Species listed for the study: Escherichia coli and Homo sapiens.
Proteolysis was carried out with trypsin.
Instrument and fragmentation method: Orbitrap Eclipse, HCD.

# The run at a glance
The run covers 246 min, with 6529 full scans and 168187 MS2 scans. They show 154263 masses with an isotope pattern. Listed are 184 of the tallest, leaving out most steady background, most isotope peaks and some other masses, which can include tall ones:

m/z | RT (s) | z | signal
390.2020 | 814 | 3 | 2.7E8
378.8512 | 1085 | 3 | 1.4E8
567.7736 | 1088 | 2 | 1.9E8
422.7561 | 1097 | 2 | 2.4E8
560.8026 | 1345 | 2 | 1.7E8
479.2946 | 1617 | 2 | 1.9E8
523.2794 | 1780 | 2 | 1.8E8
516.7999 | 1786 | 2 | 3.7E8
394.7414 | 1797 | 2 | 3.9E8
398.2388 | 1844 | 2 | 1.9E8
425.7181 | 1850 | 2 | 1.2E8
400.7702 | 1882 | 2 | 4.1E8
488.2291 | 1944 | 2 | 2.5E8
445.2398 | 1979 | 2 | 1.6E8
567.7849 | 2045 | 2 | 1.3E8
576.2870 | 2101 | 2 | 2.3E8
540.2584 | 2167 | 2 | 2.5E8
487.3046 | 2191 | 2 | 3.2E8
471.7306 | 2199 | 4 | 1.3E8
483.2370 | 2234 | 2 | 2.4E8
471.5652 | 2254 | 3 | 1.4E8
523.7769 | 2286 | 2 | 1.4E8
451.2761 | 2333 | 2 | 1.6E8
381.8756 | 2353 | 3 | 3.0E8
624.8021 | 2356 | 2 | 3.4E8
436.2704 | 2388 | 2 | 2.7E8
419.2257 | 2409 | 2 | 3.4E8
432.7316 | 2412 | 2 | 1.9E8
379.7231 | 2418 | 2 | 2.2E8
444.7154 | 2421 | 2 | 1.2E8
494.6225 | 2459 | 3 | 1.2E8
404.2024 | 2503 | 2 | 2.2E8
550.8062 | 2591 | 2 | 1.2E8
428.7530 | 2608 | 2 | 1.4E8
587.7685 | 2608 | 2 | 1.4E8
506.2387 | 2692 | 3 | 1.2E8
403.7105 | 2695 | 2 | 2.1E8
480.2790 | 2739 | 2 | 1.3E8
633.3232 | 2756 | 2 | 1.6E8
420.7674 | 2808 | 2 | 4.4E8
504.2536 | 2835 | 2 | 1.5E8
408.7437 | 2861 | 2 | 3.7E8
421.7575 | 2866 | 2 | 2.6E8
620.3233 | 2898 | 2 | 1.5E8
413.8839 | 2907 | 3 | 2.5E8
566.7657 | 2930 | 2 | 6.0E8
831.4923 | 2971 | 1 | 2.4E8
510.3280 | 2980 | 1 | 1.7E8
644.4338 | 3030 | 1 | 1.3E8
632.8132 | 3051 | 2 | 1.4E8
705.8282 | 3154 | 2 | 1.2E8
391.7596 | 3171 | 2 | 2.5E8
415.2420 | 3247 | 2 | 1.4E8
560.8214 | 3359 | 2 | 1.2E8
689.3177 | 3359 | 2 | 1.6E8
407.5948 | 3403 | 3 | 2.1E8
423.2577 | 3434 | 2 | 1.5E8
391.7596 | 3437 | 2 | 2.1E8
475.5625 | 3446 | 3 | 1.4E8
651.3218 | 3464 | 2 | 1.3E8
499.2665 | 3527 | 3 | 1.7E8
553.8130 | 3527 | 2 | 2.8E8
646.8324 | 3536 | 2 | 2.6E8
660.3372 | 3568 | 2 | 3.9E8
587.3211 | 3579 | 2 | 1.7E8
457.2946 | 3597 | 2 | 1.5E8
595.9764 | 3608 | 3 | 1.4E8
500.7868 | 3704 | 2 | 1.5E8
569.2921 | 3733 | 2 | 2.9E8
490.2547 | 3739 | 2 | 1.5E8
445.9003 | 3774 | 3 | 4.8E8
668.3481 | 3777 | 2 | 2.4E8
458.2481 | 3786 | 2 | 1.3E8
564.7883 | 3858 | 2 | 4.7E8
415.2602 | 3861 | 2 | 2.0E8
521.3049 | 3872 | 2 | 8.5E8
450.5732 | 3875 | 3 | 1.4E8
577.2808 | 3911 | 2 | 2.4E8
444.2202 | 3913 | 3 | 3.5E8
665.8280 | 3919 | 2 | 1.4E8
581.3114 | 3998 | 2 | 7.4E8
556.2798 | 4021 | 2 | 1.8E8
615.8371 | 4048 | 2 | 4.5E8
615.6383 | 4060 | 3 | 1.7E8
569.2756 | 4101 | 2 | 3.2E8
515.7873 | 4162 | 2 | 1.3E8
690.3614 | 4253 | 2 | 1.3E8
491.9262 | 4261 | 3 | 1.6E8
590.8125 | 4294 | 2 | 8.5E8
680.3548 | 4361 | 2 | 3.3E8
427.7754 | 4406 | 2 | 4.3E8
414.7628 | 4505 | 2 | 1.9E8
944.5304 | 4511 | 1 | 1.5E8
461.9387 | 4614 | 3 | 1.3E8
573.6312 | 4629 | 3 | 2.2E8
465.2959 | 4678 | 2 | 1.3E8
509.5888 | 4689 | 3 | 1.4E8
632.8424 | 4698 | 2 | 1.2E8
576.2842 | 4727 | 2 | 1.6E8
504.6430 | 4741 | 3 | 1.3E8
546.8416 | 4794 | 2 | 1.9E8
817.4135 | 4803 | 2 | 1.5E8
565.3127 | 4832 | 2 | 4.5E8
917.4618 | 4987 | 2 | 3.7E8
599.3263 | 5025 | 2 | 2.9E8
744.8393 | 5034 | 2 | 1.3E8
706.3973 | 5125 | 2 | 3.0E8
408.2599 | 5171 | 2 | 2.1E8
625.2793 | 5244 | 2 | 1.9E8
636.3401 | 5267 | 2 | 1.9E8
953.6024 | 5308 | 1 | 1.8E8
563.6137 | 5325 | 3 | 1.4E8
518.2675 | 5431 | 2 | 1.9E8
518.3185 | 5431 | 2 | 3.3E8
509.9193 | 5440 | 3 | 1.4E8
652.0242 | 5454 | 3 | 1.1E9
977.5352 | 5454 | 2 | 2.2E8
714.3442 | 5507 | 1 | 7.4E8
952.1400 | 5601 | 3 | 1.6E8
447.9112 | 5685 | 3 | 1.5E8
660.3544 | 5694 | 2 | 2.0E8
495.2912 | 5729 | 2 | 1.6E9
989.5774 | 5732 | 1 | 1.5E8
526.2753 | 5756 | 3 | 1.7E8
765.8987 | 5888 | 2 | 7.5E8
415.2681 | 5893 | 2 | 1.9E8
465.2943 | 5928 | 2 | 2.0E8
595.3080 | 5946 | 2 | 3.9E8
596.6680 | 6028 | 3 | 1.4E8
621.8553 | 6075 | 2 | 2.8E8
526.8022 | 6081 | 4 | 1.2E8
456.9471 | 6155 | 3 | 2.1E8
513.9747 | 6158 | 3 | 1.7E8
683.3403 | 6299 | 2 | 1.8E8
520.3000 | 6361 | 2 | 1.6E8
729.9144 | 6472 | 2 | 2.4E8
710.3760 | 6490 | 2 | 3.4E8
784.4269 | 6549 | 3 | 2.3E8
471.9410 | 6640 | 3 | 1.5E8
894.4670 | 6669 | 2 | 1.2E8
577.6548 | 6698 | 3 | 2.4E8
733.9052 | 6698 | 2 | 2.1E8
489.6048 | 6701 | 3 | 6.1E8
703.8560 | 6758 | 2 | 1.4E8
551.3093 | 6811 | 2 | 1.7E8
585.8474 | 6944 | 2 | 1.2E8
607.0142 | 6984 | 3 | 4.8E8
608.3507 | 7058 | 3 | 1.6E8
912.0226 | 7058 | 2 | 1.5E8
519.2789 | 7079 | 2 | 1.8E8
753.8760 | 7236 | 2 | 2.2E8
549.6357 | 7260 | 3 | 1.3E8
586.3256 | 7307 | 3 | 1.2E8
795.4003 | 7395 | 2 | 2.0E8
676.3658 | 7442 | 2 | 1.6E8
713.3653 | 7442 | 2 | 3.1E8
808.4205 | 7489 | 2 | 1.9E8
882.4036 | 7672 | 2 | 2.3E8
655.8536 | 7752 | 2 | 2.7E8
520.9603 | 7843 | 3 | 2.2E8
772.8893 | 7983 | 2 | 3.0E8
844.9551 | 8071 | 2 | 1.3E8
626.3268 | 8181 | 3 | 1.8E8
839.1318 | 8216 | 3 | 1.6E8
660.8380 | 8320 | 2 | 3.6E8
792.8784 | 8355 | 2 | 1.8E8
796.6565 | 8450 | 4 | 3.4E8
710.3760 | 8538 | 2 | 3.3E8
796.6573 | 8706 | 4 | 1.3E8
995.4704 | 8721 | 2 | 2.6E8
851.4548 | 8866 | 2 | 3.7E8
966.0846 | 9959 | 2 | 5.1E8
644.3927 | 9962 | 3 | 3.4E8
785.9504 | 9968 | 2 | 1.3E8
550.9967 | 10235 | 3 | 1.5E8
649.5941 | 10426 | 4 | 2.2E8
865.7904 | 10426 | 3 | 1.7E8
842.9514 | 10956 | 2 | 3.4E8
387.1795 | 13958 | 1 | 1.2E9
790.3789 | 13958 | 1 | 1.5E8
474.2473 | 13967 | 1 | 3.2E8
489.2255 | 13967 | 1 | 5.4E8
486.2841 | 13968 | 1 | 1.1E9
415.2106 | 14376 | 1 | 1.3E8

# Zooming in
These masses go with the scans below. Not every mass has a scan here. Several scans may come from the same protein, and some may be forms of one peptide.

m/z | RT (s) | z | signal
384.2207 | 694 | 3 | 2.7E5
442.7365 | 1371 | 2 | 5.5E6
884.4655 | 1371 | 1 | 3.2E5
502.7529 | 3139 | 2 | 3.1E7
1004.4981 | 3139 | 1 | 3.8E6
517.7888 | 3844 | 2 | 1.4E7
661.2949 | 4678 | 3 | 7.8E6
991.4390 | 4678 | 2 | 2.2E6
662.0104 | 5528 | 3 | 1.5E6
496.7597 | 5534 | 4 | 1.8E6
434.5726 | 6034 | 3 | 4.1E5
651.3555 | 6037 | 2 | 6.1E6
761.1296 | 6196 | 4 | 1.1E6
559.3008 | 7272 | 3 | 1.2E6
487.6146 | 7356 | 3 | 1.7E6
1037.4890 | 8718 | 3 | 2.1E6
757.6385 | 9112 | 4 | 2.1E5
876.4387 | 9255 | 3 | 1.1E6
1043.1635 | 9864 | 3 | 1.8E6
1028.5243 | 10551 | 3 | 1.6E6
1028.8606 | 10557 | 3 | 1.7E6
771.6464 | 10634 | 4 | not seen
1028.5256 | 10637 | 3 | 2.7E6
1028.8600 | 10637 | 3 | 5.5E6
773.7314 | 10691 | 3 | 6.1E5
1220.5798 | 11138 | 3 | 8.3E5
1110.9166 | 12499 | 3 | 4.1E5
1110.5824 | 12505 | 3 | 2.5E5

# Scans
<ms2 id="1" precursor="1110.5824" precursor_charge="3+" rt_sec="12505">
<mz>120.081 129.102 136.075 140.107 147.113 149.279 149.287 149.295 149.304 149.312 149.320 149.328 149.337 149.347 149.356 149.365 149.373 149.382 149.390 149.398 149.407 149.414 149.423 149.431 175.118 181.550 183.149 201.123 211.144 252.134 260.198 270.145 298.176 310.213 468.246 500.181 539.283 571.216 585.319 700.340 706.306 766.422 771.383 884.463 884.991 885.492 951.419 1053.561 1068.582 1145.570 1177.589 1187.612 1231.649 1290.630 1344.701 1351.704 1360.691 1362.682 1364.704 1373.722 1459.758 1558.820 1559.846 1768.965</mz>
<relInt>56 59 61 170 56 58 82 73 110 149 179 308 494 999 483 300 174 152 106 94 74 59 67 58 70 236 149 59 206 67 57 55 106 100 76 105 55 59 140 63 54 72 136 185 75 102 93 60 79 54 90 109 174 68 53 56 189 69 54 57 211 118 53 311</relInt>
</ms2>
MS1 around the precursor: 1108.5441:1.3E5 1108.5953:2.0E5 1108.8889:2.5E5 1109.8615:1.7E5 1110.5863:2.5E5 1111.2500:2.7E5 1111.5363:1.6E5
Call: ATPLSSTVTLSMSADVPLVVEYK(+56.03)IADMGHLK
How sure: 40%
Peak identities:
y1 +K	147.113
y2 +L	260.198
y5 +MGH	585.319
y6 +D	700.340
y7 +A	771.383
y8 +I	884.463
y9 +K(+56.03)	1068.582
y10 +Y	1231.649
y11 +E	1360.691
y12 +V	1459.758
y13 +V	1558.820
y15 +PL	1768.965
y15(2+)	884.991
b3 +ATP	270.145
y1-18	129.102
b3-18	252.134
b6-18	539.283
b26-17(2+)	1364.704
int PLS	298.176
int VPL	310.213
imm. Y	136.075
y15(2+) isotope	885.492

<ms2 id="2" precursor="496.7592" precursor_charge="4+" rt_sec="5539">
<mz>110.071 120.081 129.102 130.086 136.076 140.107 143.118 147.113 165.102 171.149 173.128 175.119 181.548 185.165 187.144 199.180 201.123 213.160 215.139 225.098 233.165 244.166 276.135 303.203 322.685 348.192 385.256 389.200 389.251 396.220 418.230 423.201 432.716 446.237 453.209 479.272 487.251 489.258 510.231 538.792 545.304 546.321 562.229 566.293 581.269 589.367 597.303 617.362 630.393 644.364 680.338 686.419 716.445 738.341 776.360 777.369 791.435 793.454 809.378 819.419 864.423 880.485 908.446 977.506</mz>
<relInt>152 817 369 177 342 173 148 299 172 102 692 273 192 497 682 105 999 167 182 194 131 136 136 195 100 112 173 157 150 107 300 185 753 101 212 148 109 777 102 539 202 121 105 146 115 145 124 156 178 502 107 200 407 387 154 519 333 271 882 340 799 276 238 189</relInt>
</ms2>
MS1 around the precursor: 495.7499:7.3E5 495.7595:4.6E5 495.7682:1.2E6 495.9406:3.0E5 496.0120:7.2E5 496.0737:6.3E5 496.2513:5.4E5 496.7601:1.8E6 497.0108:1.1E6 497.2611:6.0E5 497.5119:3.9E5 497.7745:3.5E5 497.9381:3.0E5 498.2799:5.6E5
Call: DLSHIGDAVVISC(+57.02)AKDGVK
How sure: 99%
Peak identities:
y1 +K	147.113
y3 +GV	303.203
y4 +D	418.230
y5 +K	546.321
y6 +A	617.362
y7(2+) +C(+57.02)	389.200
y8 +S	864.423
y8(2+)	432.716
y9 +I	977.506
y9(2+)	489.258
y10(2+) +V	538.792
b4	453.209
b5 +I	566.293
b7 +GD	738.341
b8 +A	809.378
b9 +V	908.446
y1-18	129.102
y1-17	130.086
a2	201.123
int VI-28	185.165
int VI	213.160
int SH	225.098
int HIGD	423.201
imm. H	110.071

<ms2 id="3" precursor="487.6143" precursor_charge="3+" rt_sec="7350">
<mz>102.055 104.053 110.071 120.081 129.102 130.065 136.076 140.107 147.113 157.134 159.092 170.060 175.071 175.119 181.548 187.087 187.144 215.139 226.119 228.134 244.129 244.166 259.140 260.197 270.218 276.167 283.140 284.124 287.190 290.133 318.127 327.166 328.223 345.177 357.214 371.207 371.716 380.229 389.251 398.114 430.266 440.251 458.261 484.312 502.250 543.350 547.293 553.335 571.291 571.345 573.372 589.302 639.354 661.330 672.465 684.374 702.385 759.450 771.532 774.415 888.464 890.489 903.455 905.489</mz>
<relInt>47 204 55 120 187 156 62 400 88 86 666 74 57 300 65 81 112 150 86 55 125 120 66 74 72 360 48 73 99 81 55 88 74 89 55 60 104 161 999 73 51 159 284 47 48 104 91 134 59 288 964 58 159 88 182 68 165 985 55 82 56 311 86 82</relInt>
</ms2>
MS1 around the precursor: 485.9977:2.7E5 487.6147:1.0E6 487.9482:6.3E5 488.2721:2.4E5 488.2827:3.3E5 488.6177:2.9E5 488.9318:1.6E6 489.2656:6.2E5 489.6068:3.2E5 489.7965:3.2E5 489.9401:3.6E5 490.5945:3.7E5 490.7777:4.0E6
Call: DKTIIMWK(+56.03)LTR
How sure: 90%
Peak identities:
y1 +R	175.119
y2 +T	276.167
y3 +L	389.251
y4 +K(+56.03)	573.372
y4(2+)	287.190
y5 +W	759.450
y5(2+)	380.229
y6 +M	890.489
b2 +DK	244.129
b3 +T	345.177
b4 +I	458.261
b5 +I	571.345
b6 +M	702.385
b7 +W	888.464
y2-17	259.140
y5-17(2+)	371.716
b2-18	226.119
b3-18	327.166
b4-18	440.251
b5-18	553.335
b6-18	684.374
a4	430.266
a5	543.350
int TI-28	187.144
int TI	215.139
int MW-28	290.133
int MW	318.127
int TII	328.223
int WK(+56.03)	371.207
int MWK(+56.03)	502.250
imm. M	104.053
imm. W	159.092

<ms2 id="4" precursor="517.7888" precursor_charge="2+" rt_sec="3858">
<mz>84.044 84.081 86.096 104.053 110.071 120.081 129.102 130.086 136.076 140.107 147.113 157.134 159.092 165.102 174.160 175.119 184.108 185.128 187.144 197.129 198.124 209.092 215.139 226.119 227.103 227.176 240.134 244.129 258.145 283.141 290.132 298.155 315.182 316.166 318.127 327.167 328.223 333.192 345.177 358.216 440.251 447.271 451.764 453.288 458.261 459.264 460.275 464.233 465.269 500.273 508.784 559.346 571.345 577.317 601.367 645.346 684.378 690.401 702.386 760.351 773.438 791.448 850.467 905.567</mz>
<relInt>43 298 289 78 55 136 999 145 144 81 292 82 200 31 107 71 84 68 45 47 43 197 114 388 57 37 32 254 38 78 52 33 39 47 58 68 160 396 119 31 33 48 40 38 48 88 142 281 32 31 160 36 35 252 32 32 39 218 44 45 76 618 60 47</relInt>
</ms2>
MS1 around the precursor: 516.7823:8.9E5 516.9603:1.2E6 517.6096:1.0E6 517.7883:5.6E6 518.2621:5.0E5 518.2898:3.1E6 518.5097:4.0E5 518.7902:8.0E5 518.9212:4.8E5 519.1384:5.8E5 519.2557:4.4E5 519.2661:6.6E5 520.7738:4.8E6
Relative to scan 3, this peptide measures about 426.26 Da lighter. The peaks in common include that scan's b2, b3, b4, b5 and b6. Shifted by that mass: scan 3's y4 to 147.113 (y1 here), y5 to 333.192 (y2 here), y6 to 464.233 (y3 here).
Call: DKTIIMWK
How sure: 99%
Peak identities:
y1 +K	147.113
y2 +W	333.192
y3 +M	464.233
y4 +I	577.317
y5 +I	690.401
y6 +T	791.448
y7(2+) +K	460.275
b2 +DK	244.129
b3 +T	345.177
b4 +I	458.261
b5 +I	571.345
b6 +M	702.386
y1-18	129.102
y1-17	130.086
y2-18	315.182
y2-17	316.166
y6-18	773.438
y7-17(2+)	451.764
b2-18	226.119
b2-17	227.103
b3-18	327.167
b4-18	440.251
b6-18	684.378
p-18(2+)	508.784
int TI-28	187.144
int TI-18	197.129
int TI	215.139
int II	227.176
int MW-28	290.132
int MW	318.127
int TII	328.223
int IIM	358.216
int TIIM	459.264
imm. K-17	84.081
imm. L/I	86.096
imm. M	104.053
imm. W	159.092

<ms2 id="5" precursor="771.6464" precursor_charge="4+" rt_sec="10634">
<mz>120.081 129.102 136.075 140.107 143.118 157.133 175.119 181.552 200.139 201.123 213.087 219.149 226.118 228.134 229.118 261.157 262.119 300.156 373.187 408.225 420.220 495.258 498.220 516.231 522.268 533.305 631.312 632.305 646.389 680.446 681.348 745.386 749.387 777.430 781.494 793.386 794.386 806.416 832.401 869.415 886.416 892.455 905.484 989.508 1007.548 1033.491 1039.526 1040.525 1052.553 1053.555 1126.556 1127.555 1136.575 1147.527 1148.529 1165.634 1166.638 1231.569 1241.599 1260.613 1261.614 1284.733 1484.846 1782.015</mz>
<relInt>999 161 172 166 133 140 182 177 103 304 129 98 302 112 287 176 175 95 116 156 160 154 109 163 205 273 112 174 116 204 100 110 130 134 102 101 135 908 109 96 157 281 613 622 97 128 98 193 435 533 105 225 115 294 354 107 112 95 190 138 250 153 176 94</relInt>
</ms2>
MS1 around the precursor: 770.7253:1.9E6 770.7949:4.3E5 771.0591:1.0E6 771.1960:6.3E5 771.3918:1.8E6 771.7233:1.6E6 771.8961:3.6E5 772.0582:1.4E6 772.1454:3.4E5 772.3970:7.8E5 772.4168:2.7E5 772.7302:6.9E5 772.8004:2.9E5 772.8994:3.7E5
Call: GTLK(+57.02)GHNGWVTQIATTPQFPDMILSASR
How sure: 30%
Other candidates: GTLKGH(+57.02)NGWVTQIATTPQFPDMILSASR (prob. 5%)
Peak identities (best match):
y1 +R	175.119
y4 +SAS	420.220
y5 +L	533.305
y6 +I	646.389
y7 +M	777.430
y8 +D	892.455
y9 +P	989.508
y9(2+)	495.258
y10 +F	1136.575
y12(2+) +PQ	681.348
b19-17(2+)	1039.526
int TTP	300.156
int PQF	373.187
imm. F	120.081

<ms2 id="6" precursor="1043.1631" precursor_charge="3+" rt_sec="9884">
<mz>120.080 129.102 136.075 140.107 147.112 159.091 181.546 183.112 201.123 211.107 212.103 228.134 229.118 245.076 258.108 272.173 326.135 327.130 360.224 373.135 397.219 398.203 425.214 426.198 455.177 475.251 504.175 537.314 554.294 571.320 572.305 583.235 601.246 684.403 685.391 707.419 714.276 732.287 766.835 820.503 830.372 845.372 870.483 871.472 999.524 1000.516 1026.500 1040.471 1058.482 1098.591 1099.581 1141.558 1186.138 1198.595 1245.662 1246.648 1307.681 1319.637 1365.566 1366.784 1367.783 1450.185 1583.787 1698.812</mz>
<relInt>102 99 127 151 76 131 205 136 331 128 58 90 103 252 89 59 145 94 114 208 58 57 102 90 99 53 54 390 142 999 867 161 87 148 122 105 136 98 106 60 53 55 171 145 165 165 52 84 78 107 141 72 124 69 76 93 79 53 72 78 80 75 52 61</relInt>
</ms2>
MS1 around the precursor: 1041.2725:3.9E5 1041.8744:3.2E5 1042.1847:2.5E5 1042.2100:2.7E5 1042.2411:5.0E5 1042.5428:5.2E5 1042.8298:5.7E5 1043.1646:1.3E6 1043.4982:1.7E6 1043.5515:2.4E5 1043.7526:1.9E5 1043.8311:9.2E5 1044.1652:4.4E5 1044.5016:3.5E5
Call: EVDEQMLSVQSK(+56.03)NSSYFVEWIPN(+0.98)NVK
How sure: 30%
Other candidates: EVDEQMLSVQSK(+56.03)N(+0.98)SSYFVEWIPNNVK (prob. 5%)
Peak identities (best match):
y1 +K	147.112
y3 +NV	360.224
y4 +N(+0.98)	475.251
y5 +P	572.305
y6 +I	685.391
y7 +W	871.472
y8 +E	1000.516
y9 +V	1099.581
y10 +F	1246.648
y13 +SSY	1583.787
y20(2+)	1198.595
y24(2+)	1450.185
b2 +EV	229.118
b5 +DEQ	601.246
b6 +M	732.287
b7 +L	845.372
y1-18	129.102
y22-17(2+)	1319.637
b2-18	211.107
b3-18	326.135
b4-18	455.177
b5-18	583.235
b6-18	714.276
a2	201.123
int VQ	228.134
int DE	245.076
int EQ	258.108
int PN(+0.98)N	327.130
int DEQ	373.135
int PN(+0.98)NV	426.198
int DEQM	504.175
imm. F	120.080
imm. Y	136.075
imm. W	159.091

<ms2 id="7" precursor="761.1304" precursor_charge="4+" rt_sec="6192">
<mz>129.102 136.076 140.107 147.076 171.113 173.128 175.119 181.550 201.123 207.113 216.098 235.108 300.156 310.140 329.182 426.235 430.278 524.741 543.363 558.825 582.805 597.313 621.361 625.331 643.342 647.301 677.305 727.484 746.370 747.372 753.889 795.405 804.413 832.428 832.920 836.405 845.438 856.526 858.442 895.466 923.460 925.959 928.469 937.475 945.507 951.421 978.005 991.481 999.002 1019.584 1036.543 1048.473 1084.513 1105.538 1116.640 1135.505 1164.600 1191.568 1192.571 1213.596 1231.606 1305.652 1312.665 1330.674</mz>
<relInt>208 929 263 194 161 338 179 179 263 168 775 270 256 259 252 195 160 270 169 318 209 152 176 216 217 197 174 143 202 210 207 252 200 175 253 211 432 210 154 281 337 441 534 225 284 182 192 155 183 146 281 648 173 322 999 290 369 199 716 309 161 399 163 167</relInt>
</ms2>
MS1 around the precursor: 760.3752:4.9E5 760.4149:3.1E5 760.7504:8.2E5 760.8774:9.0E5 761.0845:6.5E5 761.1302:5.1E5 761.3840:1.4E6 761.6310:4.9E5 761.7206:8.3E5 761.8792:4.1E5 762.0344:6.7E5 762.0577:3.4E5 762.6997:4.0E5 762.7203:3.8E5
Call: LK(+57.02)TNHIGHTGYLNTVTVSPDGSLC(+57.02)ASGGK
How sure: 25%
Other candidates: LKTNH(+57.02)IGHTGYLNTVTVSPDGSLC(+57.02)ASGGK (prob. 5%); LKTNHIGH(+57.02)TGYLNTVTVSPDGSLC(+57.02)ASGGK (prob. 5%)
Peak identities (best match):
y10	951.421
y11 +P	1048.473
y11(2+)	524.741
y12 +S	1135.505
b13(2+)	753.889
b14(2+) +T	804.413
y1-18	129.102
b15-17(2+)	845.438
b16-18(2+)	895.466
int ASG	216.098
int LNT	329.182
imm. Y	136.076

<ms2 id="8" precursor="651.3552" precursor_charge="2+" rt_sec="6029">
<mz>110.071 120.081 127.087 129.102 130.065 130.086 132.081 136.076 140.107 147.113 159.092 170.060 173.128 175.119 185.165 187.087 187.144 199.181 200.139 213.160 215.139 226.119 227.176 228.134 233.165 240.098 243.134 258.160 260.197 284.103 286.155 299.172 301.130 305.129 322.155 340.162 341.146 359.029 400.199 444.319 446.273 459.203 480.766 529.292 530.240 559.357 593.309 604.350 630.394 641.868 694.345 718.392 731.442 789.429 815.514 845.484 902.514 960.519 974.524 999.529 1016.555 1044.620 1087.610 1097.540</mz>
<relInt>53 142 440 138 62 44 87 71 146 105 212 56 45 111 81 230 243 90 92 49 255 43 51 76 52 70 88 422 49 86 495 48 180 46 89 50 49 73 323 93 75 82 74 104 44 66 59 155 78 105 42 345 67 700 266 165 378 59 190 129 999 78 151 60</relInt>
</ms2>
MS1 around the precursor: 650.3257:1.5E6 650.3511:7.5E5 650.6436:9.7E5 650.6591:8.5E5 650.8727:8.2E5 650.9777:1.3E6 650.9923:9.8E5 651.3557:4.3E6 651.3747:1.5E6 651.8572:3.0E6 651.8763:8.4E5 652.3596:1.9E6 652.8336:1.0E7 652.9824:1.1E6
Call: VWNLANC(+57.02)K(+56.03)LK
How sure: 90%
Peak identities:
y1 +K	147.113
y2 +L	260.197
y3 +K(+56.03)	444.319
y4 +C(+57.02)	604.350
y5 +N	718.392
y6 +A	789.429
y7 +L	902.514
y8 +N	1016.555
b2 +VW	286.155
b3 +N	400.199
y1-18	129.102
y1-17	130.086
y8-17	999.529
y9-17(2+)	593.309
a2	258.160
int NL-28	200.139
int NL	228.134
int NLA	299.172
int WN	301.130
int NC(+57.02)K(+56.03)	459.203
int ANC(+57.02)K(+56.03)	530.240
imm. W	159.092

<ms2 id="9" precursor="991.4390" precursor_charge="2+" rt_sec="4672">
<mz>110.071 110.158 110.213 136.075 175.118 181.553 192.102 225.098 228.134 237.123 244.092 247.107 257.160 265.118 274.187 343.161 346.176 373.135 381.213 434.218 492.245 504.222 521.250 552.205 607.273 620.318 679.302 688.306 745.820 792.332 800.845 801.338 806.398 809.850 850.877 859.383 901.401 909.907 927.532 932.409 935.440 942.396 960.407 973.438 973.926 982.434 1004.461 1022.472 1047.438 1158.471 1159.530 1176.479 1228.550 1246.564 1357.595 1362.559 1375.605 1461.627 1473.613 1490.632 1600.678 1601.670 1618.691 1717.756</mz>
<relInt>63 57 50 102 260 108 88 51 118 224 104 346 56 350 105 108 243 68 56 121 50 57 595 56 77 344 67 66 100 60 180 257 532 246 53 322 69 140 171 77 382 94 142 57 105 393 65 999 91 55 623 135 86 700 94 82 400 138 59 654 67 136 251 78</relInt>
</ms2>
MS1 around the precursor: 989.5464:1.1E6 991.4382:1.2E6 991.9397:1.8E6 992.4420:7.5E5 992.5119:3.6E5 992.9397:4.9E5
Call: YTVQDESHSEWVSC(+57.02)VR
How sure: 99%
Peak identities:
y1 +R	175.118
y2 +V	274.187
y3 +C(+57.02)	434.218
y4 +S	521.250
y5 +V	620.318
y6 +W	806.398
y7 +E	935.440
y8 +S	1022.472
y9 +H	1159.530
y10 +S	1246.564
y11 +E	1375.605
y11(2+)	688.306
y12 +D	1490.632
y12(2+)	745.820
y13 +Q	1618.691
y13(2+)	809.850
y14 +V	1717.756
y14(2+)	859.383
y15(2+) +T	909.907
b2 +YT	265.118
b4 +VQ	492.245
b5 +D	607.273
b8 +ESH	960.407
b9 +S	1047.438
b10 +E	1176.479
b11 +W	1362.559
b12 +V	1461.627
y2-17	257.160
y4-17	504.222
y8-18	1004.461
y10-18	1228.550
y11-18	1357.595
y11-18(2+)	679.302
y12-17	1473.613
y13-18	1600.678
y13-17	1601.670
y13-18(2+)	800.845
y13-17(2+)	801.338
y14-17(2+)	850.877
y15-17(2+)	901.401
b2-18	247.107
b3-18	346.176
b8-18	942.396
b10-18	1158.471
a2	237.123
a8	932.409
p-18(2+)	982.434
int SH	225.098
int VQ	228.134
int QD	244.092
int VQD	343.161
int QDE	373.135
imm. H	110.071
imm. Y	136.075

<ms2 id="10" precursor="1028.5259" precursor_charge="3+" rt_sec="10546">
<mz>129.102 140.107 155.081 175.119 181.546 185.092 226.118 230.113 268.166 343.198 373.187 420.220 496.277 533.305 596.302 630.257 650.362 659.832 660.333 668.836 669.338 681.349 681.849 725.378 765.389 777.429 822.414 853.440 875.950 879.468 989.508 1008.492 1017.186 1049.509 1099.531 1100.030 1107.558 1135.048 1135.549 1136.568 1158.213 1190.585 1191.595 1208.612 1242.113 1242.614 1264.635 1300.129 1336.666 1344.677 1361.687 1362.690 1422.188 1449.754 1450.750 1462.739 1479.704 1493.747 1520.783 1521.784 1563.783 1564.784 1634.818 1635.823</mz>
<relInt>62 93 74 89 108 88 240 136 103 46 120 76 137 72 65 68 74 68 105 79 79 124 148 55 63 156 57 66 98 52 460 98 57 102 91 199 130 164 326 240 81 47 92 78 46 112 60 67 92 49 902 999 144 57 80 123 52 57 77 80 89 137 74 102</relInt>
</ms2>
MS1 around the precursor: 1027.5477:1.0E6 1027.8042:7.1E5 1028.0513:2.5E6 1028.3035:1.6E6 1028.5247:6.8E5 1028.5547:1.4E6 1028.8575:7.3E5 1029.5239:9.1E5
Call: GTLK(+57.02)GHNGWVTQIATTPQFPDMILSASR
How sure: 55%
Other candidates: GTLKGH(+57.02)NGWVTQIATTPQFPDMILSASR (prob. 10%); (+57.02)-GTLKGHNGWVTQIATTPQFPDMILSASR (prob. 5%)
Peak identities (best match):
y1 +R	175.119
y4 +SAS	420.220
y5 +L	533.305
y7 +MI	777.429
y9 +PD	989.508
y10 +F	1136.568
y11 +Q	1264.635
y12 +P	1361.687
y12(2+)	681.349
y13 +T	1462.739
y14 +T	1563.783
y15 +A	1634.818
b7	765.389
b8 +G	822.414
b9 +W	1008.492
b10 +V	1107.558
b11 +T	1208.612
b12 +Q	1336.666
b12(2+)	668.836
b13 +I	1449.754
b13(2+)	725.378
b14 +A	1520.783
y12-17	1344.677
b11-18	1190.585
b11-17	1191.595
b11-17(2+)	596.302
b12-18(2+)	659.832
b12-17(2+)	660.333
b16-17(2+)	853.440
int PQ	226.118
int TQ	230.113
int TQI	343.198
int PQF	373.187
b12(2+) isotope	669.338
y12(2+) isotope	681.849
y12 isotope	1362.690
b13 isotope	1450.750
b14 isotope	1521.784
y14 isotope	1564.784
y15 isotope	1635.823

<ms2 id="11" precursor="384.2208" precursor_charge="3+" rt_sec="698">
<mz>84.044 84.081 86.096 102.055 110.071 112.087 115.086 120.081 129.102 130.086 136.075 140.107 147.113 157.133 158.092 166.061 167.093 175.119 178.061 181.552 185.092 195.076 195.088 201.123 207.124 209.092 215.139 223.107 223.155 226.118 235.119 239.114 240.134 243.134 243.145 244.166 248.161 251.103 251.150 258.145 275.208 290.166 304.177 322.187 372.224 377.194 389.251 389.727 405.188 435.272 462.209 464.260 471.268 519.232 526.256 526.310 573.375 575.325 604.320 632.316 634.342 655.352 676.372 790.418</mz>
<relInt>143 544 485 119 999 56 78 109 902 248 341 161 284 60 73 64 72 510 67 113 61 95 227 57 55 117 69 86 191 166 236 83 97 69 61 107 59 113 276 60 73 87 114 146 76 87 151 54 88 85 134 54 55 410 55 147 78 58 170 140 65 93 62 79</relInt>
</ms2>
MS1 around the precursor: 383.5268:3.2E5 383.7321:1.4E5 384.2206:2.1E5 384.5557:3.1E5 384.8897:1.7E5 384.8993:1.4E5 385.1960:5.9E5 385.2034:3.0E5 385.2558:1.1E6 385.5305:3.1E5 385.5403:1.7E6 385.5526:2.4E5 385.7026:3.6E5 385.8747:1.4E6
Call: HLALHPHTPK
How sure: 99%
Peak identities:
y1 +K	147.113
y2 +P	244.166
y5(2+) +PHT	290.166
b2 +HL	251.150
b3 +A	322.187
b4 +L	435.272
y1-18	129.102
y1-17	130.086
y4-18	464.260
b3-18	304.177
a2	223.155
imm. K-17	84.081
imm. L/I	86.096
imm. H	110.071

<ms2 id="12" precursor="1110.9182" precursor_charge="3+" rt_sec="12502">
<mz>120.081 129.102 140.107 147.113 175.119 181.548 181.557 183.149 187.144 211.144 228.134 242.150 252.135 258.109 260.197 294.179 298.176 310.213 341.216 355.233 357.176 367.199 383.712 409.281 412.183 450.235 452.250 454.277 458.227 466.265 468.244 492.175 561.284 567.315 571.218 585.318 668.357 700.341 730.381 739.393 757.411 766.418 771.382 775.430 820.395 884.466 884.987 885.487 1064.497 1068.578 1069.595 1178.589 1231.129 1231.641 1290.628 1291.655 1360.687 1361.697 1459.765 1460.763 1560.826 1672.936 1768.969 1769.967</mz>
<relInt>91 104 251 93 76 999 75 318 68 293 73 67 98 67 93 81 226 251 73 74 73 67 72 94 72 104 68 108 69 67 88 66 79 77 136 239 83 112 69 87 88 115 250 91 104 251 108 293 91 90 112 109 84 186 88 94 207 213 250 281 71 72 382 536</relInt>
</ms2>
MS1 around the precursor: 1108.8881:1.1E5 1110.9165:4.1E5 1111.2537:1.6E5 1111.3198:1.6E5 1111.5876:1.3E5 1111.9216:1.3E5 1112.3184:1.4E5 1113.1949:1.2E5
Call: ATPLSSTVTLSMSADVPLVVEYK(+56.03)IADMGHLK picked at isotope +1
How sure: 40%
Peak identities:
y1 +K	147.113
y2 +L	260.197
y4 +GH	454.277
y5 +M	585.318
y6 +D	700.341
y7 +A	771.382
y8 +I	884.466
y9 +K(+56.03)	1068.578
y10 +Y	1231.641
y11 +E	1360.687
y12 +V	1459.765
y12(2+)	730.381
y15 +PLV	1768.969
y15(2+)	884.987
b8	757.411
y1-18	129.102
b3-18	252.135
b5-18	452.250
b8-18	739.393
a3	242.150
int PLS	298.176
int VPL	310.213
int VPLV	409.281
y15(2+) isotope	885.487
y11 isotope	1361.697
y12 isotope	1460.763
y15 isotope	1769.967

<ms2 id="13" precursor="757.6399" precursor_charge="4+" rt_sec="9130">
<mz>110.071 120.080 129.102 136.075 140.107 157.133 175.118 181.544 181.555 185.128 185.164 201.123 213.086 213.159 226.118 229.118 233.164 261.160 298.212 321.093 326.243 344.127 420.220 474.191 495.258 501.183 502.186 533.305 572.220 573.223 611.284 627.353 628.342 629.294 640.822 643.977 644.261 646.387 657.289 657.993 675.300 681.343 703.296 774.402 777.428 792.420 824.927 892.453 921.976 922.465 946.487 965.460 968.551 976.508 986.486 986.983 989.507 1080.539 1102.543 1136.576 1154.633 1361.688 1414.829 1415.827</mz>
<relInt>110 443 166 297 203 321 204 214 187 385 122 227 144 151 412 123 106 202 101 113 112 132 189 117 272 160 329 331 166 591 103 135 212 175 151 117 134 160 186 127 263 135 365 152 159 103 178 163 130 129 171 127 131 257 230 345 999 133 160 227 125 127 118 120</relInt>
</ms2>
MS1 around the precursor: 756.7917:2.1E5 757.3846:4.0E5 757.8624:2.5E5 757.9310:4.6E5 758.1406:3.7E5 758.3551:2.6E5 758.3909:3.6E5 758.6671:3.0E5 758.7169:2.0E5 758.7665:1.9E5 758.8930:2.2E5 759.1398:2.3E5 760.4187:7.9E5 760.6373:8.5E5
Call: GTLKGHN(+0.98)GWVTQIATTPQFPDMILSASR
How sure: 85%
Peak identities:
y1 +R	175.118
y4 +SAS	420.220
y5 +L	533.305
y6 +I	646.387
y7 +M	777.428
y8 +D	892.453
y9 +P	989.507
y9(2+)	495.258
y10 +F	1136.576
y12 +PQ	1361.688
y12(2+)	681.343
b12(2+)	640.822
b18(2+)	946.487
b15-18(2+)	774.402
b16-18(2+)	824.927
int PDM	344.127
imm. H	110.071
imm. F	120.080

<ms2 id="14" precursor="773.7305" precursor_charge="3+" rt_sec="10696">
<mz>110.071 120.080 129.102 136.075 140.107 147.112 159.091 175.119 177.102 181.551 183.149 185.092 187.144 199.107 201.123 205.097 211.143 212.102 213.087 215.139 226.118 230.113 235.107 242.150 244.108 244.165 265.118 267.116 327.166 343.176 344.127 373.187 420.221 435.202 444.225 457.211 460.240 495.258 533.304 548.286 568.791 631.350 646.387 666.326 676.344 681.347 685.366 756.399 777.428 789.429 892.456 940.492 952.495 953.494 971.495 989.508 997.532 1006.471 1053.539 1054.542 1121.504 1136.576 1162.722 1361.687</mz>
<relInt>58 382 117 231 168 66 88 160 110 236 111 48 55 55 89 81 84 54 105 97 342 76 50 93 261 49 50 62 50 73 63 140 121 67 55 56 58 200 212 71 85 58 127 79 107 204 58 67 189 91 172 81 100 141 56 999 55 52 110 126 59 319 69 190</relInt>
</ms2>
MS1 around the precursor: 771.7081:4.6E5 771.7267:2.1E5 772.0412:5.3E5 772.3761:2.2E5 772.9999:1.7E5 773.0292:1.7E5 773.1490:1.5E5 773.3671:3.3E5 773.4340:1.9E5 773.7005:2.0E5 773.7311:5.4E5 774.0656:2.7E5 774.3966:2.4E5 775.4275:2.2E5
Relative to scan 13, this peptide measures about 708.36 Da lighter. Shared peaks include that scan's y6, y7, y8, y9, y9(2+), y10, y12 and y12(2+).
Call: GWVTQIATTPQFPDMILSASR
How sure: 99%
Peak identities:
y1 +R	175.119
y4 +SAS	420.221
y5 +L	533.304
y6 +I	646.387
y7 +M	777.428
y8 +D	892.456
y9 +P	989.508
y9(2+)	495.258
y10 +F	1136.576
y10(2+)	568.791
y12 +PQ	1361.687
y12(2+)	681.347
b2 +GW	244.108
b3 +V	343.176
b4 +T	444.225
b6 +QI	685.366
b7 +A	756.399
y9-18	971.495
b9-18	940.492
int PD-28	185.092
int TP	199.107
int VT	201.123
int TQ-18	212.102
int PD	213.087
int PQ	226.118
int TQ	230.113
int QI	242.150
int TPQ	327.166
int PDM	344.127
int PQF	373.187
int PDMI	457.211
imm. F	120.080
imm. W	159.091

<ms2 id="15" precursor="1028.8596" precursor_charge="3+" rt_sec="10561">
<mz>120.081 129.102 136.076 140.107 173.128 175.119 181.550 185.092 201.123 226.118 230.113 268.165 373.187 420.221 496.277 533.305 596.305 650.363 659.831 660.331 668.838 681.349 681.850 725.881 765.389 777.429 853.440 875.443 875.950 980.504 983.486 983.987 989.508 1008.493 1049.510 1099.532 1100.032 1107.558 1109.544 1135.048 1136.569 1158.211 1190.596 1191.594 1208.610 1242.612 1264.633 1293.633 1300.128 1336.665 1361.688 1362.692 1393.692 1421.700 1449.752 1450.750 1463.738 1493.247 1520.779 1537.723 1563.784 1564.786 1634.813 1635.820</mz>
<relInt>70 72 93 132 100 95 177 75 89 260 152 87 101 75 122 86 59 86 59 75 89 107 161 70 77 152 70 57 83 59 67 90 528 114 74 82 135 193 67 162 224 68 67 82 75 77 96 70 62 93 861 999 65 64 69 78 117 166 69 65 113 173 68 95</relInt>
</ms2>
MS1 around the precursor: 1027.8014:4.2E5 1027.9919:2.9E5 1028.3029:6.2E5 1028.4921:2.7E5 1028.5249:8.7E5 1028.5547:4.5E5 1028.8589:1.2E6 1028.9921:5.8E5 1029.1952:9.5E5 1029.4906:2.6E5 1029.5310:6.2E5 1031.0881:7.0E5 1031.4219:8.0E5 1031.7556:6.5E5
Call: GTLK(+58.01)GHNGWVTQIATTPQFPDMILSASR
How sure: 30%
Peak identities:
y1 +R	175.119
y4 +SAS	420.221
y5 +L	533.305
y7 +MI	777.429
y9 +PD	989.508
y10 +F	1136.569
y11 +Q	1264.633
y12 +P	1361.688
y12(2+)	681.349
y14 +TT	1563.784
y15 +A	1634.813
y26(2+)	1463.738
b13	1450.750
b13(2+)	725.881
y18-17(2+)	980.504
y22-17(2+)	1208.610
b11-18	1191.594
b11-18(2+)	596.305
b12-18(2+)	660.331
b16-18(2+)	853.440
int PQF	373.187
imm. F	120.081
y12(2+) isotope	681.850
y12 isotope	1362.692
y14 isotope	1564.786
y15 isotope	1635.820

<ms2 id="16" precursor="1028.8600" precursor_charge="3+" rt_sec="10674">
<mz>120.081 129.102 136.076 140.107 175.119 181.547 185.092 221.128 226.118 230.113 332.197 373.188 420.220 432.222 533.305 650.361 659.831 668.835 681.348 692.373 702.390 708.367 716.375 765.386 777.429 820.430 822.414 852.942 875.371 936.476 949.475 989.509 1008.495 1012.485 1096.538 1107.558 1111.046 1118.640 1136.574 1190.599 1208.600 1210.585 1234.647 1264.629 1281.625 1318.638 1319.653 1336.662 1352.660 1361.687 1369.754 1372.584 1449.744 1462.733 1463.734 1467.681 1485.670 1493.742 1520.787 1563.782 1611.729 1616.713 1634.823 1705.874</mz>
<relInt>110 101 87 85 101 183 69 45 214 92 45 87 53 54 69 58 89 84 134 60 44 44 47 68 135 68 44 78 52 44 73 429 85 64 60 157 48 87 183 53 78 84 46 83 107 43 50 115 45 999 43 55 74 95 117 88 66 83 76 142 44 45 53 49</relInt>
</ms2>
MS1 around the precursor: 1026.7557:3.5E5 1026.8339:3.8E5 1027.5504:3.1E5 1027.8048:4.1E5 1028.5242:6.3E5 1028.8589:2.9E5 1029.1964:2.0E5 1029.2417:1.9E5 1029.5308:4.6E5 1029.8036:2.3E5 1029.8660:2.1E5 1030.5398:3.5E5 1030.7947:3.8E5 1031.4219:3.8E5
Call: GTLK(+56.03)GHN(+0.98)GWVTQIATTPQFPDMILSASR picked at isotope +1
How sure: 40%
Peak identities:
y1 +R	175.119
y4 +SAS	420.220
y5 +L	533.305
y7 +MI	777.429
y9 +PD	989.509
y10 +F	1136.574
y11 +Q	1264.629
y12 +P	1361.687
y12(2+)	681.348
y13 +T	1462.733
y14 +T	1563.782
y15 +A	1634.823
b6	650.361
b7 +N(+0.98)	765.386
b8 +G	822.414
b9 +W	1008.495
b10 +V	1107.558
b11 +T	1208.600
b12 +Q	1336.662
b12(2+)	668.835
b13 +I	1449.744
b14 +A	1520.787
b11-18	1190.599
b12-18(2+)	659.831
b13-18(2+)	716.375
b16-18(2+)	852.942
b22-18(2+)	1210.585
int PQ	226.118
int TQ	230.113
int PQF	373.188
imm. F	120.081
y13 isotope	1463.734

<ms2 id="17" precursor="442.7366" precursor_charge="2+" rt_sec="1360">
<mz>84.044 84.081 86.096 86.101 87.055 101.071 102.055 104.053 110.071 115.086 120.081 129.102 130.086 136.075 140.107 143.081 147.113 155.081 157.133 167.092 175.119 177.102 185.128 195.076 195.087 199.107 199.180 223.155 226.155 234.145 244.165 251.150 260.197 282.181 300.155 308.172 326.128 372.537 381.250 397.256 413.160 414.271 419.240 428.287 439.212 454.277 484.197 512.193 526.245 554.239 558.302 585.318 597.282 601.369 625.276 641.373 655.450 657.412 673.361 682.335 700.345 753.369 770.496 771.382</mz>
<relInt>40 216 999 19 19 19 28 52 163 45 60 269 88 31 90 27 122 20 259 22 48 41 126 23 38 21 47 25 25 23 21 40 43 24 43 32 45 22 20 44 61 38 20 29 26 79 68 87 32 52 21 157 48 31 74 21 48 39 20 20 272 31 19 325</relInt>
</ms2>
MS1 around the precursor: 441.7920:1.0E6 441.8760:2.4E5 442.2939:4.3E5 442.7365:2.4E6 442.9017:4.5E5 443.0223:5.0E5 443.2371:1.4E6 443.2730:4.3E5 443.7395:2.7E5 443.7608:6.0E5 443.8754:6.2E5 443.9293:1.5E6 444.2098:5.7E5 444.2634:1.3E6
Call: IADMGHLK
How sure: 99%
Peak identities:
y1 +K	147.113
y2 +L	260.197
y3 +H	397.256
y4 +G	454.277
y5 +M	585.318
y6 +D	700.345
y7 +A	771.382
b2 +IA	185.128
b3 +D	300.155
b6 +MGH	625.276
y1-18	129.102
y1-17	130.086
y6-18	682.335
y7-18	753.369
a2	157.133
a6	597.282
int GH-28	167.092
int GH	195.087
int HL-28	223.155
int HL	251.150
int GHL	308.172
int MGH	326.128
int MGHL	439.212
imm. K-17	84.081
imm. L/I	86.096
imm. M	104.053
imm. H	110.071

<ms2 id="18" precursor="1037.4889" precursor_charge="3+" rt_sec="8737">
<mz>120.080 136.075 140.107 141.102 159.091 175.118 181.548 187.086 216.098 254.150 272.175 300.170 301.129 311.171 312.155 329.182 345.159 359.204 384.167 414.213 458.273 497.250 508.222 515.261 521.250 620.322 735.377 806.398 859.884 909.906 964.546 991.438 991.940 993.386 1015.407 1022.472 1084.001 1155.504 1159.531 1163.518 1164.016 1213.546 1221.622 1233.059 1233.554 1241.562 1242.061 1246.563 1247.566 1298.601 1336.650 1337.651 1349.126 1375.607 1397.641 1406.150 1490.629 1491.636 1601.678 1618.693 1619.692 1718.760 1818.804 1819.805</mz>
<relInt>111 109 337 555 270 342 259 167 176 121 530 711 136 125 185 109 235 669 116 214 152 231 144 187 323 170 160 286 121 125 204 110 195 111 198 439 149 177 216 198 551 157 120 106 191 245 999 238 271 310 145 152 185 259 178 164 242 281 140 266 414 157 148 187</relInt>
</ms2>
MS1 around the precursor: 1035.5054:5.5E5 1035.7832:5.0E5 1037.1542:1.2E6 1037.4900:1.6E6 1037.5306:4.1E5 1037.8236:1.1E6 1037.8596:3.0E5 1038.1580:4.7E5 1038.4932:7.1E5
Against scan 9, this peptide measures about 1128.58 Da heavier. Recurring here: scan 9's y6, y8, y9, y10, y11, y12, y13 and y15(2+).
Call: LWNTLGVC(+57.02)K(+57.02)YTVQDESHSEWVSC(+57.02)VR
How sure: 90%
Peak identities:
y1 +R	175.118
y4 +SC(+57.02)V	521.250
y5 +V	620.322
y6 +W	806.398
y8 +SE	1022.472
y9 +H	1159.531
y10 +S	1246.563
y11 +E	1375.607
y12 +D	1490.629
y13 +Q	1618.693
y15 +TV	1818.804
y15(2+)	909.906
y16(2+) +Y	991.438
y17(2+) +K(+57.02)	1084.001
y18(2+) +C(+57.02)	1164.016
y19(2+) +V	1213.546
y20(2+) +G	1242.061
y21(2+) +L	1298.601
y22(2+) +T	1349.126
y23(2+) +N	1406.150
b2 +LW	300.170
b3 +N	414.213
b4 +T	515.261
y13-17	1601.678
y18-17(2+)	1155.504
y20-18(2+)	1233.059
y20-17(2+)	1233.554
y23-17(2+)	1397.641
b4-18	497.250
a2	272.175
int NT	216.098
int WN	301.129
int NTL-18	311.171
int NTL	329.182
imm. Y	136.075
imm. W	159.091
y16(2+) isotope	991.940
y10 isotope	1247.566
y12 isotope	1491.636
y13 isotope	1619.692
y15 isotope	1819.805

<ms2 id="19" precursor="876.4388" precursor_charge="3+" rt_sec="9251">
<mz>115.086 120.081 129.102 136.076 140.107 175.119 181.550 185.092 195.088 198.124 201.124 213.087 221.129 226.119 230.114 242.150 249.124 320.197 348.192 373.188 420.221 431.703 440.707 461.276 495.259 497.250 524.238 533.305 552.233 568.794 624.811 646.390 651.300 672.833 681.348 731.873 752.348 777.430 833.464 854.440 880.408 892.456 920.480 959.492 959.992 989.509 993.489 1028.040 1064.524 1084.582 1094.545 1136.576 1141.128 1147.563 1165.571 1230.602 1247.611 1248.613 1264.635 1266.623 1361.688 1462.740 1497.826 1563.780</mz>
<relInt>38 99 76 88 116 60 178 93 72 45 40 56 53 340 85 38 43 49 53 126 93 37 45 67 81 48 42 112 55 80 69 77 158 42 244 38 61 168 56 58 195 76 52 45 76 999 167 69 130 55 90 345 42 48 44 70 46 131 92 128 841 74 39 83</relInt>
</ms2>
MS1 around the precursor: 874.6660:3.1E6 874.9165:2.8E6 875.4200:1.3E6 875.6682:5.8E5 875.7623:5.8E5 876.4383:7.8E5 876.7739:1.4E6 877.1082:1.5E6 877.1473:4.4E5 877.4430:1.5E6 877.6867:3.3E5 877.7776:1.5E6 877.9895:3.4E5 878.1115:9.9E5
Relative to scan 14, the neutral mass is about 308.12 Da heavier. The peaks in common include that scan's y7, y8, y9, y9(2+), y10, y10(2+), y12 and y12(2+). Shifted by that mass: that scan's b2 to 552.233 (b5 here), b3 to 651.300 (b6 here), b4 to 752.348 (b7 here), b6 to 993.489 (b9 here), b7 to 1064.524 (b10 here).
Call: GHNGWVTQIATTPQFPDMILSASR
How sure: 99%
Peak identities:
y1 +R	175.119
y4 +SAS	420.221
y5 +L	533.305
y6 +I	646.390
y7 +M	777.430
y8 +D	892.456
y9 +P	989.509
y9(2+)	495.259
y10 +F	1136.576
y10(2+)	568.794
y11 +Q	1264.635
y12 +P	1361.688
y12(2+)	681.348
y13 +T	1462.740
y13(2+)	731.873
y14 +T	1563.780
b2 +GH	195.088
b5 +NGW	552.233
b6 +V	651.300
b7 +T	752.348
b8 +Q	880.408
b8(2+)	440.707
b9 +I	993.489
b9(2+)	497.250
b10 +A	1064.524
b11 +T	1165.571
b12 +T	1266.623
y11-17	1247.611
y12-17(2+)	672.833
b8-18(2+)	431.703
b11-18	1147.563
b12-18	1248.613
b12-18(2+)	624.811
a5	524.238
int PD-28	185.092
int PQ-28	198.124
int VT	201.124
int PD	213.087
int PQ	226.119
int TQ	230.114
int QI	242.150
int PQF	373.188
imm. F	120.081

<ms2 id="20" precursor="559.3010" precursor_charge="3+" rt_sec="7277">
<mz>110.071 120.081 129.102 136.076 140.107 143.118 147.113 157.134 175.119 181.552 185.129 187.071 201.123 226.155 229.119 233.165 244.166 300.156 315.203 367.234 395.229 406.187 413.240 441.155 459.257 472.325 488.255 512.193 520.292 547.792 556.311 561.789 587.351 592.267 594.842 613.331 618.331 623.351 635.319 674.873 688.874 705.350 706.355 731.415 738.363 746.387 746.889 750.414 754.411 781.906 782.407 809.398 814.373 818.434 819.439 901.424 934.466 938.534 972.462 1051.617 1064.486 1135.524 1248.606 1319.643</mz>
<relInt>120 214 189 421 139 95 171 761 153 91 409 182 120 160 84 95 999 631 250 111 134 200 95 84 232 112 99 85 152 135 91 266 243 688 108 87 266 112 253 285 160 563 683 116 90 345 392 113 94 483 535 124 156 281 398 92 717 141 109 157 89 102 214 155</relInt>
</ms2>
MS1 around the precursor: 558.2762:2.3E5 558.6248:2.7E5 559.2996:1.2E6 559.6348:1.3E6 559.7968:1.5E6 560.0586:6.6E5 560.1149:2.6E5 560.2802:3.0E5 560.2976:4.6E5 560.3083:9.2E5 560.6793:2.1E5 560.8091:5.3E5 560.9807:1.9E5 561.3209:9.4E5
Relative to scan 17, this peptide measures about 791.42 Da heavier. Shared peaks include that scan's b2, b3 and y1. Shifted by that mass: that scan's y2 to 1051.617 (y8 here).
Call: IADMGHLK(+56.03)YYLAPK
How sure: 90%
Peak identities:
y1 +K	147.113
y2 +P	244.166
y3 +A	315.203
y6 +YYL	754.411
y7 +K(+56.03)	938.534
y8 +L	1051.617
y9(2+) +H	594.842
y10(2+) +G	623.351
y11(2+) +M	688.874
y12(2+) +D	746.387
y13(2+) +A	781.906
b2 +IA	185.129
b3 +D	300.156
b7	738.363
b10 +K(+56.03)YY	1248.606
y1-18	129.102
y2-18	226.155
a2	157.134
int DMGH	441.155
imm. H	110.071
imm. Y	136.076
y12(2+) isotope	746.889
y13(2+) isotope	782.407

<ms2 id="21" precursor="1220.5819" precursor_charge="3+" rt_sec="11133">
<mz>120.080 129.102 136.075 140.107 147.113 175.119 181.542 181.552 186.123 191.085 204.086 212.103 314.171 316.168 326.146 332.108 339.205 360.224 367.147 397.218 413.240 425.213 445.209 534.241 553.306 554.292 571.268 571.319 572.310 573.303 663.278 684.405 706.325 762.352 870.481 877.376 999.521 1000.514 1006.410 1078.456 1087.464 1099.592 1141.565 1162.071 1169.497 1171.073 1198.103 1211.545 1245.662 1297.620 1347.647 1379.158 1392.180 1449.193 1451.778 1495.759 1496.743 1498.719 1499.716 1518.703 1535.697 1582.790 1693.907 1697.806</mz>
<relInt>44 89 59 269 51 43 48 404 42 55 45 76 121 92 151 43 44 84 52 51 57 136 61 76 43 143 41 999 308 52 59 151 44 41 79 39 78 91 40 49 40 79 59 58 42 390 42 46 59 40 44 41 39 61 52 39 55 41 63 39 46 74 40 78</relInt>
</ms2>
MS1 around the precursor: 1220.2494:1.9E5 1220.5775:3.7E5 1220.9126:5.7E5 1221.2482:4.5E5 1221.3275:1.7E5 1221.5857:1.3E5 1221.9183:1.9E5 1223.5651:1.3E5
Call: MSMK(+56.03)EVDEQMLSVQSK(+56.03)NSSYFVEWIPNNVK
How sure: 90%
Peak identities:
y1 +K	147.113
y3 +NV	360.224
y5 +PN	571.319
y6 +I	684.405
y7 +W	870.481
y8 +E	999.521
y10 +FV	1245.662
y12 +SY	1495.759
y13 +S	1582.790
y19(2+)	1141.565
y20(2+) +L	1198.103
y23(2+) +EQM	1392.180
b4	534.241
b5 +E	663.278
b6 +V	762.352
b7 +D	877.376
b8 +E	1006.410
y1-18	129.102
y5-17	554.292
b3-18	332.108
a2	191.085
int PNN	326.146
int K(+56.03)EV	413.240
int PNNV	425.213
int MK(+56.03)E	445.209
imm. F	120.080
imm. Y	136.075

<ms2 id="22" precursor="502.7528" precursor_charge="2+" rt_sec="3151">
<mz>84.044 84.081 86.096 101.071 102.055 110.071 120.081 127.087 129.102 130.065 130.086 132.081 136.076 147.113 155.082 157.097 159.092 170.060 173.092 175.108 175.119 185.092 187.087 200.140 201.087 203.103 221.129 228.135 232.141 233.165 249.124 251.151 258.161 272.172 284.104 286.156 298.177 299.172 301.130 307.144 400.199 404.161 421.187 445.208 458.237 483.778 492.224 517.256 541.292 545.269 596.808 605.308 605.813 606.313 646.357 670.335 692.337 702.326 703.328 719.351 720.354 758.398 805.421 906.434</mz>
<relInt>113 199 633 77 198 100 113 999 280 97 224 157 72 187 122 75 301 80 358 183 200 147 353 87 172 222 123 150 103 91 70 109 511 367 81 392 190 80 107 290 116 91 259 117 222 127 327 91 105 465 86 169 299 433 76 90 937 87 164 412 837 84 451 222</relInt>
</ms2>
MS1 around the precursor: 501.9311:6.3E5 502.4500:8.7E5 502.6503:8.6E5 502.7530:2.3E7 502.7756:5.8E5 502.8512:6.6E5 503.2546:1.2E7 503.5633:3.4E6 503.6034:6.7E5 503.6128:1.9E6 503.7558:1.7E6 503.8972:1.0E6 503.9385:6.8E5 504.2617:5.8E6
Against scan 8, the neutral mass is about 297.20 Da lighter. Shared peaks include scan 8's b2, b3 and y1. Moved by the same mass: that scan's y4 to 307.144 (y2 here), y5 to 421.187 (y3 here), y6 to 492.224 (y4 here), y7 to 605.308 (y5 here), y8 to 719.351 (y6 here).
Call: VWNLANC(+57.02)K
How sure: 99%
Peak identities:
y1 +K	147.113
y2 +C(+57.02)	307.144
y3 +N	421.187
y4 +A	492.224
y5 +L	605.308
y6 +N	719.351
b2 +VW	286.156
b3 +N	400.199
y1-18	129.102
y1-17	130.086
y3-17	404.161
y6-17	702.326
a2	258.161
int NLA	299.172
imm. K-17	84.081
imm. L/I	86.096
imm. W	159.092

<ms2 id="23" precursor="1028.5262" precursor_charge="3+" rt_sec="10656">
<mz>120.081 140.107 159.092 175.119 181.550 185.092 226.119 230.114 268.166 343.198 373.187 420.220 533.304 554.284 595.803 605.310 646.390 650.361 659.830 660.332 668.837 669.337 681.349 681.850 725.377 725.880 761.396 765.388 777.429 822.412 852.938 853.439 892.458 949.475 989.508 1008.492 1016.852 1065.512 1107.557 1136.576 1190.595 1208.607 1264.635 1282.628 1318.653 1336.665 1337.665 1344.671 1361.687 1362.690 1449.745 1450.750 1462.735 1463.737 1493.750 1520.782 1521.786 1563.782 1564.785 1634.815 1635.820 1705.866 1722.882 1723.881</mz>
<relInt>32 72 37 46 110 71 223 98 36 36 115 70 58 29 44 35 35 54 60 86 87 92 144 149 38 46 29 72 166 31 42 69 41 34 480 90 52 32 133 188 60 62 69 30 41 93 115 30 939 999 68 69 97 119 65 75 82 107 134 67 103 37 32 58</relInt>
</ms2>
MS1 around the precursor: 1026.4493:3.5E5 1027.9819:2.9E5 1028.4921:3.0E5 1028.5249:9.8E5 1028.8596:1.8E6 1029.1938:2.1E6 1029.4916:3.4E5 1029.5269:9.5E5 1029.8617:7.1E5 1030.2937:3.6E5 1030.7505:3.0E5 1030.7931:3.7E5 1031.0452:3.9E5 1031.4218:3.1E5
Relative to scan 13, this peptide measures about 56.03 Da heavier. Recurring here: that scan's y5, y6, y7, y8, y9, y10, y12 and y12(2+). Moved by the same mass, divided by the ion's charge: scan 13's b12(2+) to 668.837.
Call: GTLK(+57.02)GHNGWVTQIATTPQFPDMILSASR
How sure: 55%
Other candidates: GTLKGH(+57.02)NGWVTQIATTPQFPDMILSASR (prob. 15%); (+57.02)-GTLKGHNGWVTQIATTPQFPDMILSASR (prob. 5%)
Peak identities (best match):
y1 +R	175.119
y4 +SAS	420.220
y5 +L	533.304
y6 +I	646.390
y7 +M	777.429
y8 +D	892.458
y9 +P	989.508
y10 +F	1136.576
y11 +Q	1264.635
y12 +P	1361.687
y12(2+)	681.349
y13 +T	1462.735
y14 +T	1563.782
y15 +A	1634.815
b7	765.388
b8 +G	822.412
b9 +W	1008.492
b10 +V	1107.557
b10(2+)	554.284
b11 +T	1208.607
b12 +Q	1336.665
b12(2+)	668.837
b13 +I	1449.745
b13(2+)	725.377
b14 +A	1520.782
b16 +TT	1722.882
y12-17	1344.671
b11-18	1190.595
b11-18(2+)	595.803
b12-18	1318.653
b12-18(2+)	659.830
b12-17(2+)	660.332
b16-17	1705.866
b16-18(2+)	852.938
b16-17(2+)	853.439
int PQ	226.119
int TQ	230.114
int TQI	343.198
int PQF	373.187
imm. F	120.081
imm. W	159.092
b12(2+) isotope	669.337
y12(2+) isotope	681.850
b13(2+) isotope	725.880
b12 isotope	1337.665
y12 isotope	1362.690
b13 isotope	1450.750
y13 isotope	1463.737
b14 isotope	1521.786
y14 isotope	1564.785
y15 isotope	1635.820
b16 isotope	1723.881

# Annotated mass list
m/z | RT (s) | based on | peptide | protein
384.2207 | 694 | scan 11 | HLALHPHTPK | TTI1
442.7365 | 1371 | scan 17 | IADMGHLK | PCNA
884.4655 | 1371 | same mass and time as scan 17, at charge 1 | IADMGHLK | PCNA
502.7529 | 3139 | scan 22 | VWNLANC(+57.02)K | RACK1
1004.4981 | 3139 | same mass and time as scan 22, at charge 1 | VWNLANC(+57.02)K | RACK1
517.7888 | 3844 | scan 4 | DKTIIMWK | RACK1
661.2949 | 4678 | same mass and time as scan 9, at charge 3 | YTVQDESHSEWVSC(+57.02)VR | RACK1
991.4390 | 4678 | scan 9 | YTVQDESHSEWVSC(+57.02)VR | RACK1
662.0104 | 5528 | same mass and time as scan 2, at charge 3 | DLSHIGDAVVISC(+57.02)AKDGVK | PCNA
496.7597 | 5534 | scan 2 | DLSHIGDAVVISC(+57.02)AKDGVK | PCNA
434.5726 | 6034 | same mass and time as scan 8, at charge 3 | VWNLANC(+57.02)K(+56.03)LK | RACK1
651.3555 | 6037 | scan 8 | VWNLANC(+57.02)K(+56.03)LK | RACK1
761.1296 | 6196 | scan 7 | LK(+57.02)TNHIGHTGYLNTVTVSPDGSLC(+57.02)ASGGK (only a guess) | RACK1, if the peptide is right
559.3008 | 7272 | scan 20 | IADMGHLK(+56.03)YYLAPK | PCNA
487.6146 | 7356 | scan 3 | DKTIIMWK(+56.03)LTR | RACK1
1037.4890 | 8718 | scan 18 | LWNTLGVC(+57.02)K(+57.02)YTVQDESHSEWVSC(+57.02)VR | RACK1
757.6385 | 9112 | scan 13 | GTLKGHN(+0.98)GWVTQIATTPQFPDMILSASR | RACK1
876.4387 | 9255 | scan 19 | GHNGWVTQIATTPQFPDMILSASR | RACK1
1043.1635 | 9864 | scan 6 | EVDEQMLSVQSK(+56.03)NSSYFVEWIPN(+0.98)NVK (only a guess) | TUBB4A, if the peptide is right
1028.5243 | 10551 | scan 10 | GTLK(+57.02)GHNGWVTQIATTPQFPDMILSASR (uncertain) | RACK1, if the peptide is right
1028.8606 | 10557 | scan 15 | GTLK(+58.01)GHNGWVTQIATTPQFPDMILSASR (only a guess) | RACK1, if the peptide is right
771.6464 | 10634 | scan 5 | GTLK(+57.02)GHNGWVTQIATTPQFPDMILSASR (only a guess) | RACK1, if the peptide is right
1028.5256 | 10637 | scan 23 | GTLK(+57.02)GHNGWVTQIATTPQFPDMILSASR (uncertain) | RACK1, if the peptide is right
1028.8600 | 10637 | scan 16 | GTLK(+56.03)GHN(+0.98)GWVTQIATTPQFPDMILSASR picked at isotope +1 (only a guess) | RACK1, if the peptide is right
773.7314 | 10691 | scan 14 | GWVTQIATTPQFPDMILSASR | RACK1
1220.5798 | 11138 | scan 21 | MSMK(+56.03)EVDEQMLSVQSK(+56.03)NSSYFVEWIPNNVK | TUBB4A
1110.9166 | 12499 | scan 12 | ATPLSSTVTLSMSADVPLVVEYK(+56.03)IADMGHLK picked at isotope +1 (only a guess) | PCNA, if the peptide is right
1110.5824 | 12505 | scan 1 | ATPLSSTVTLSMSADVPLVVEYK(+56.03)IADMGHLK (only a guess) | PCNA, if the peptide is right

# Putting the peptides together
- Scans 2, 17 and 20: 3 peptides of Proliferating cell nuclear antigen (PCNA, P12004). These scans cover residues 150-168 and 241-254 of its 261 residues. Scans 1 and 12 may belong here too.
- Scans 3, 4, 8, 9, 13, 14, 18, 19 and 22: 9 peptides of Small ribosomal subunit protein RACK1 (RACK1, P63244). These scans cover residues 9-47, 131-155 and 176-185 of its 317 residues. Scans 5, 7, 10, 15, 16 and 23 may belong here too.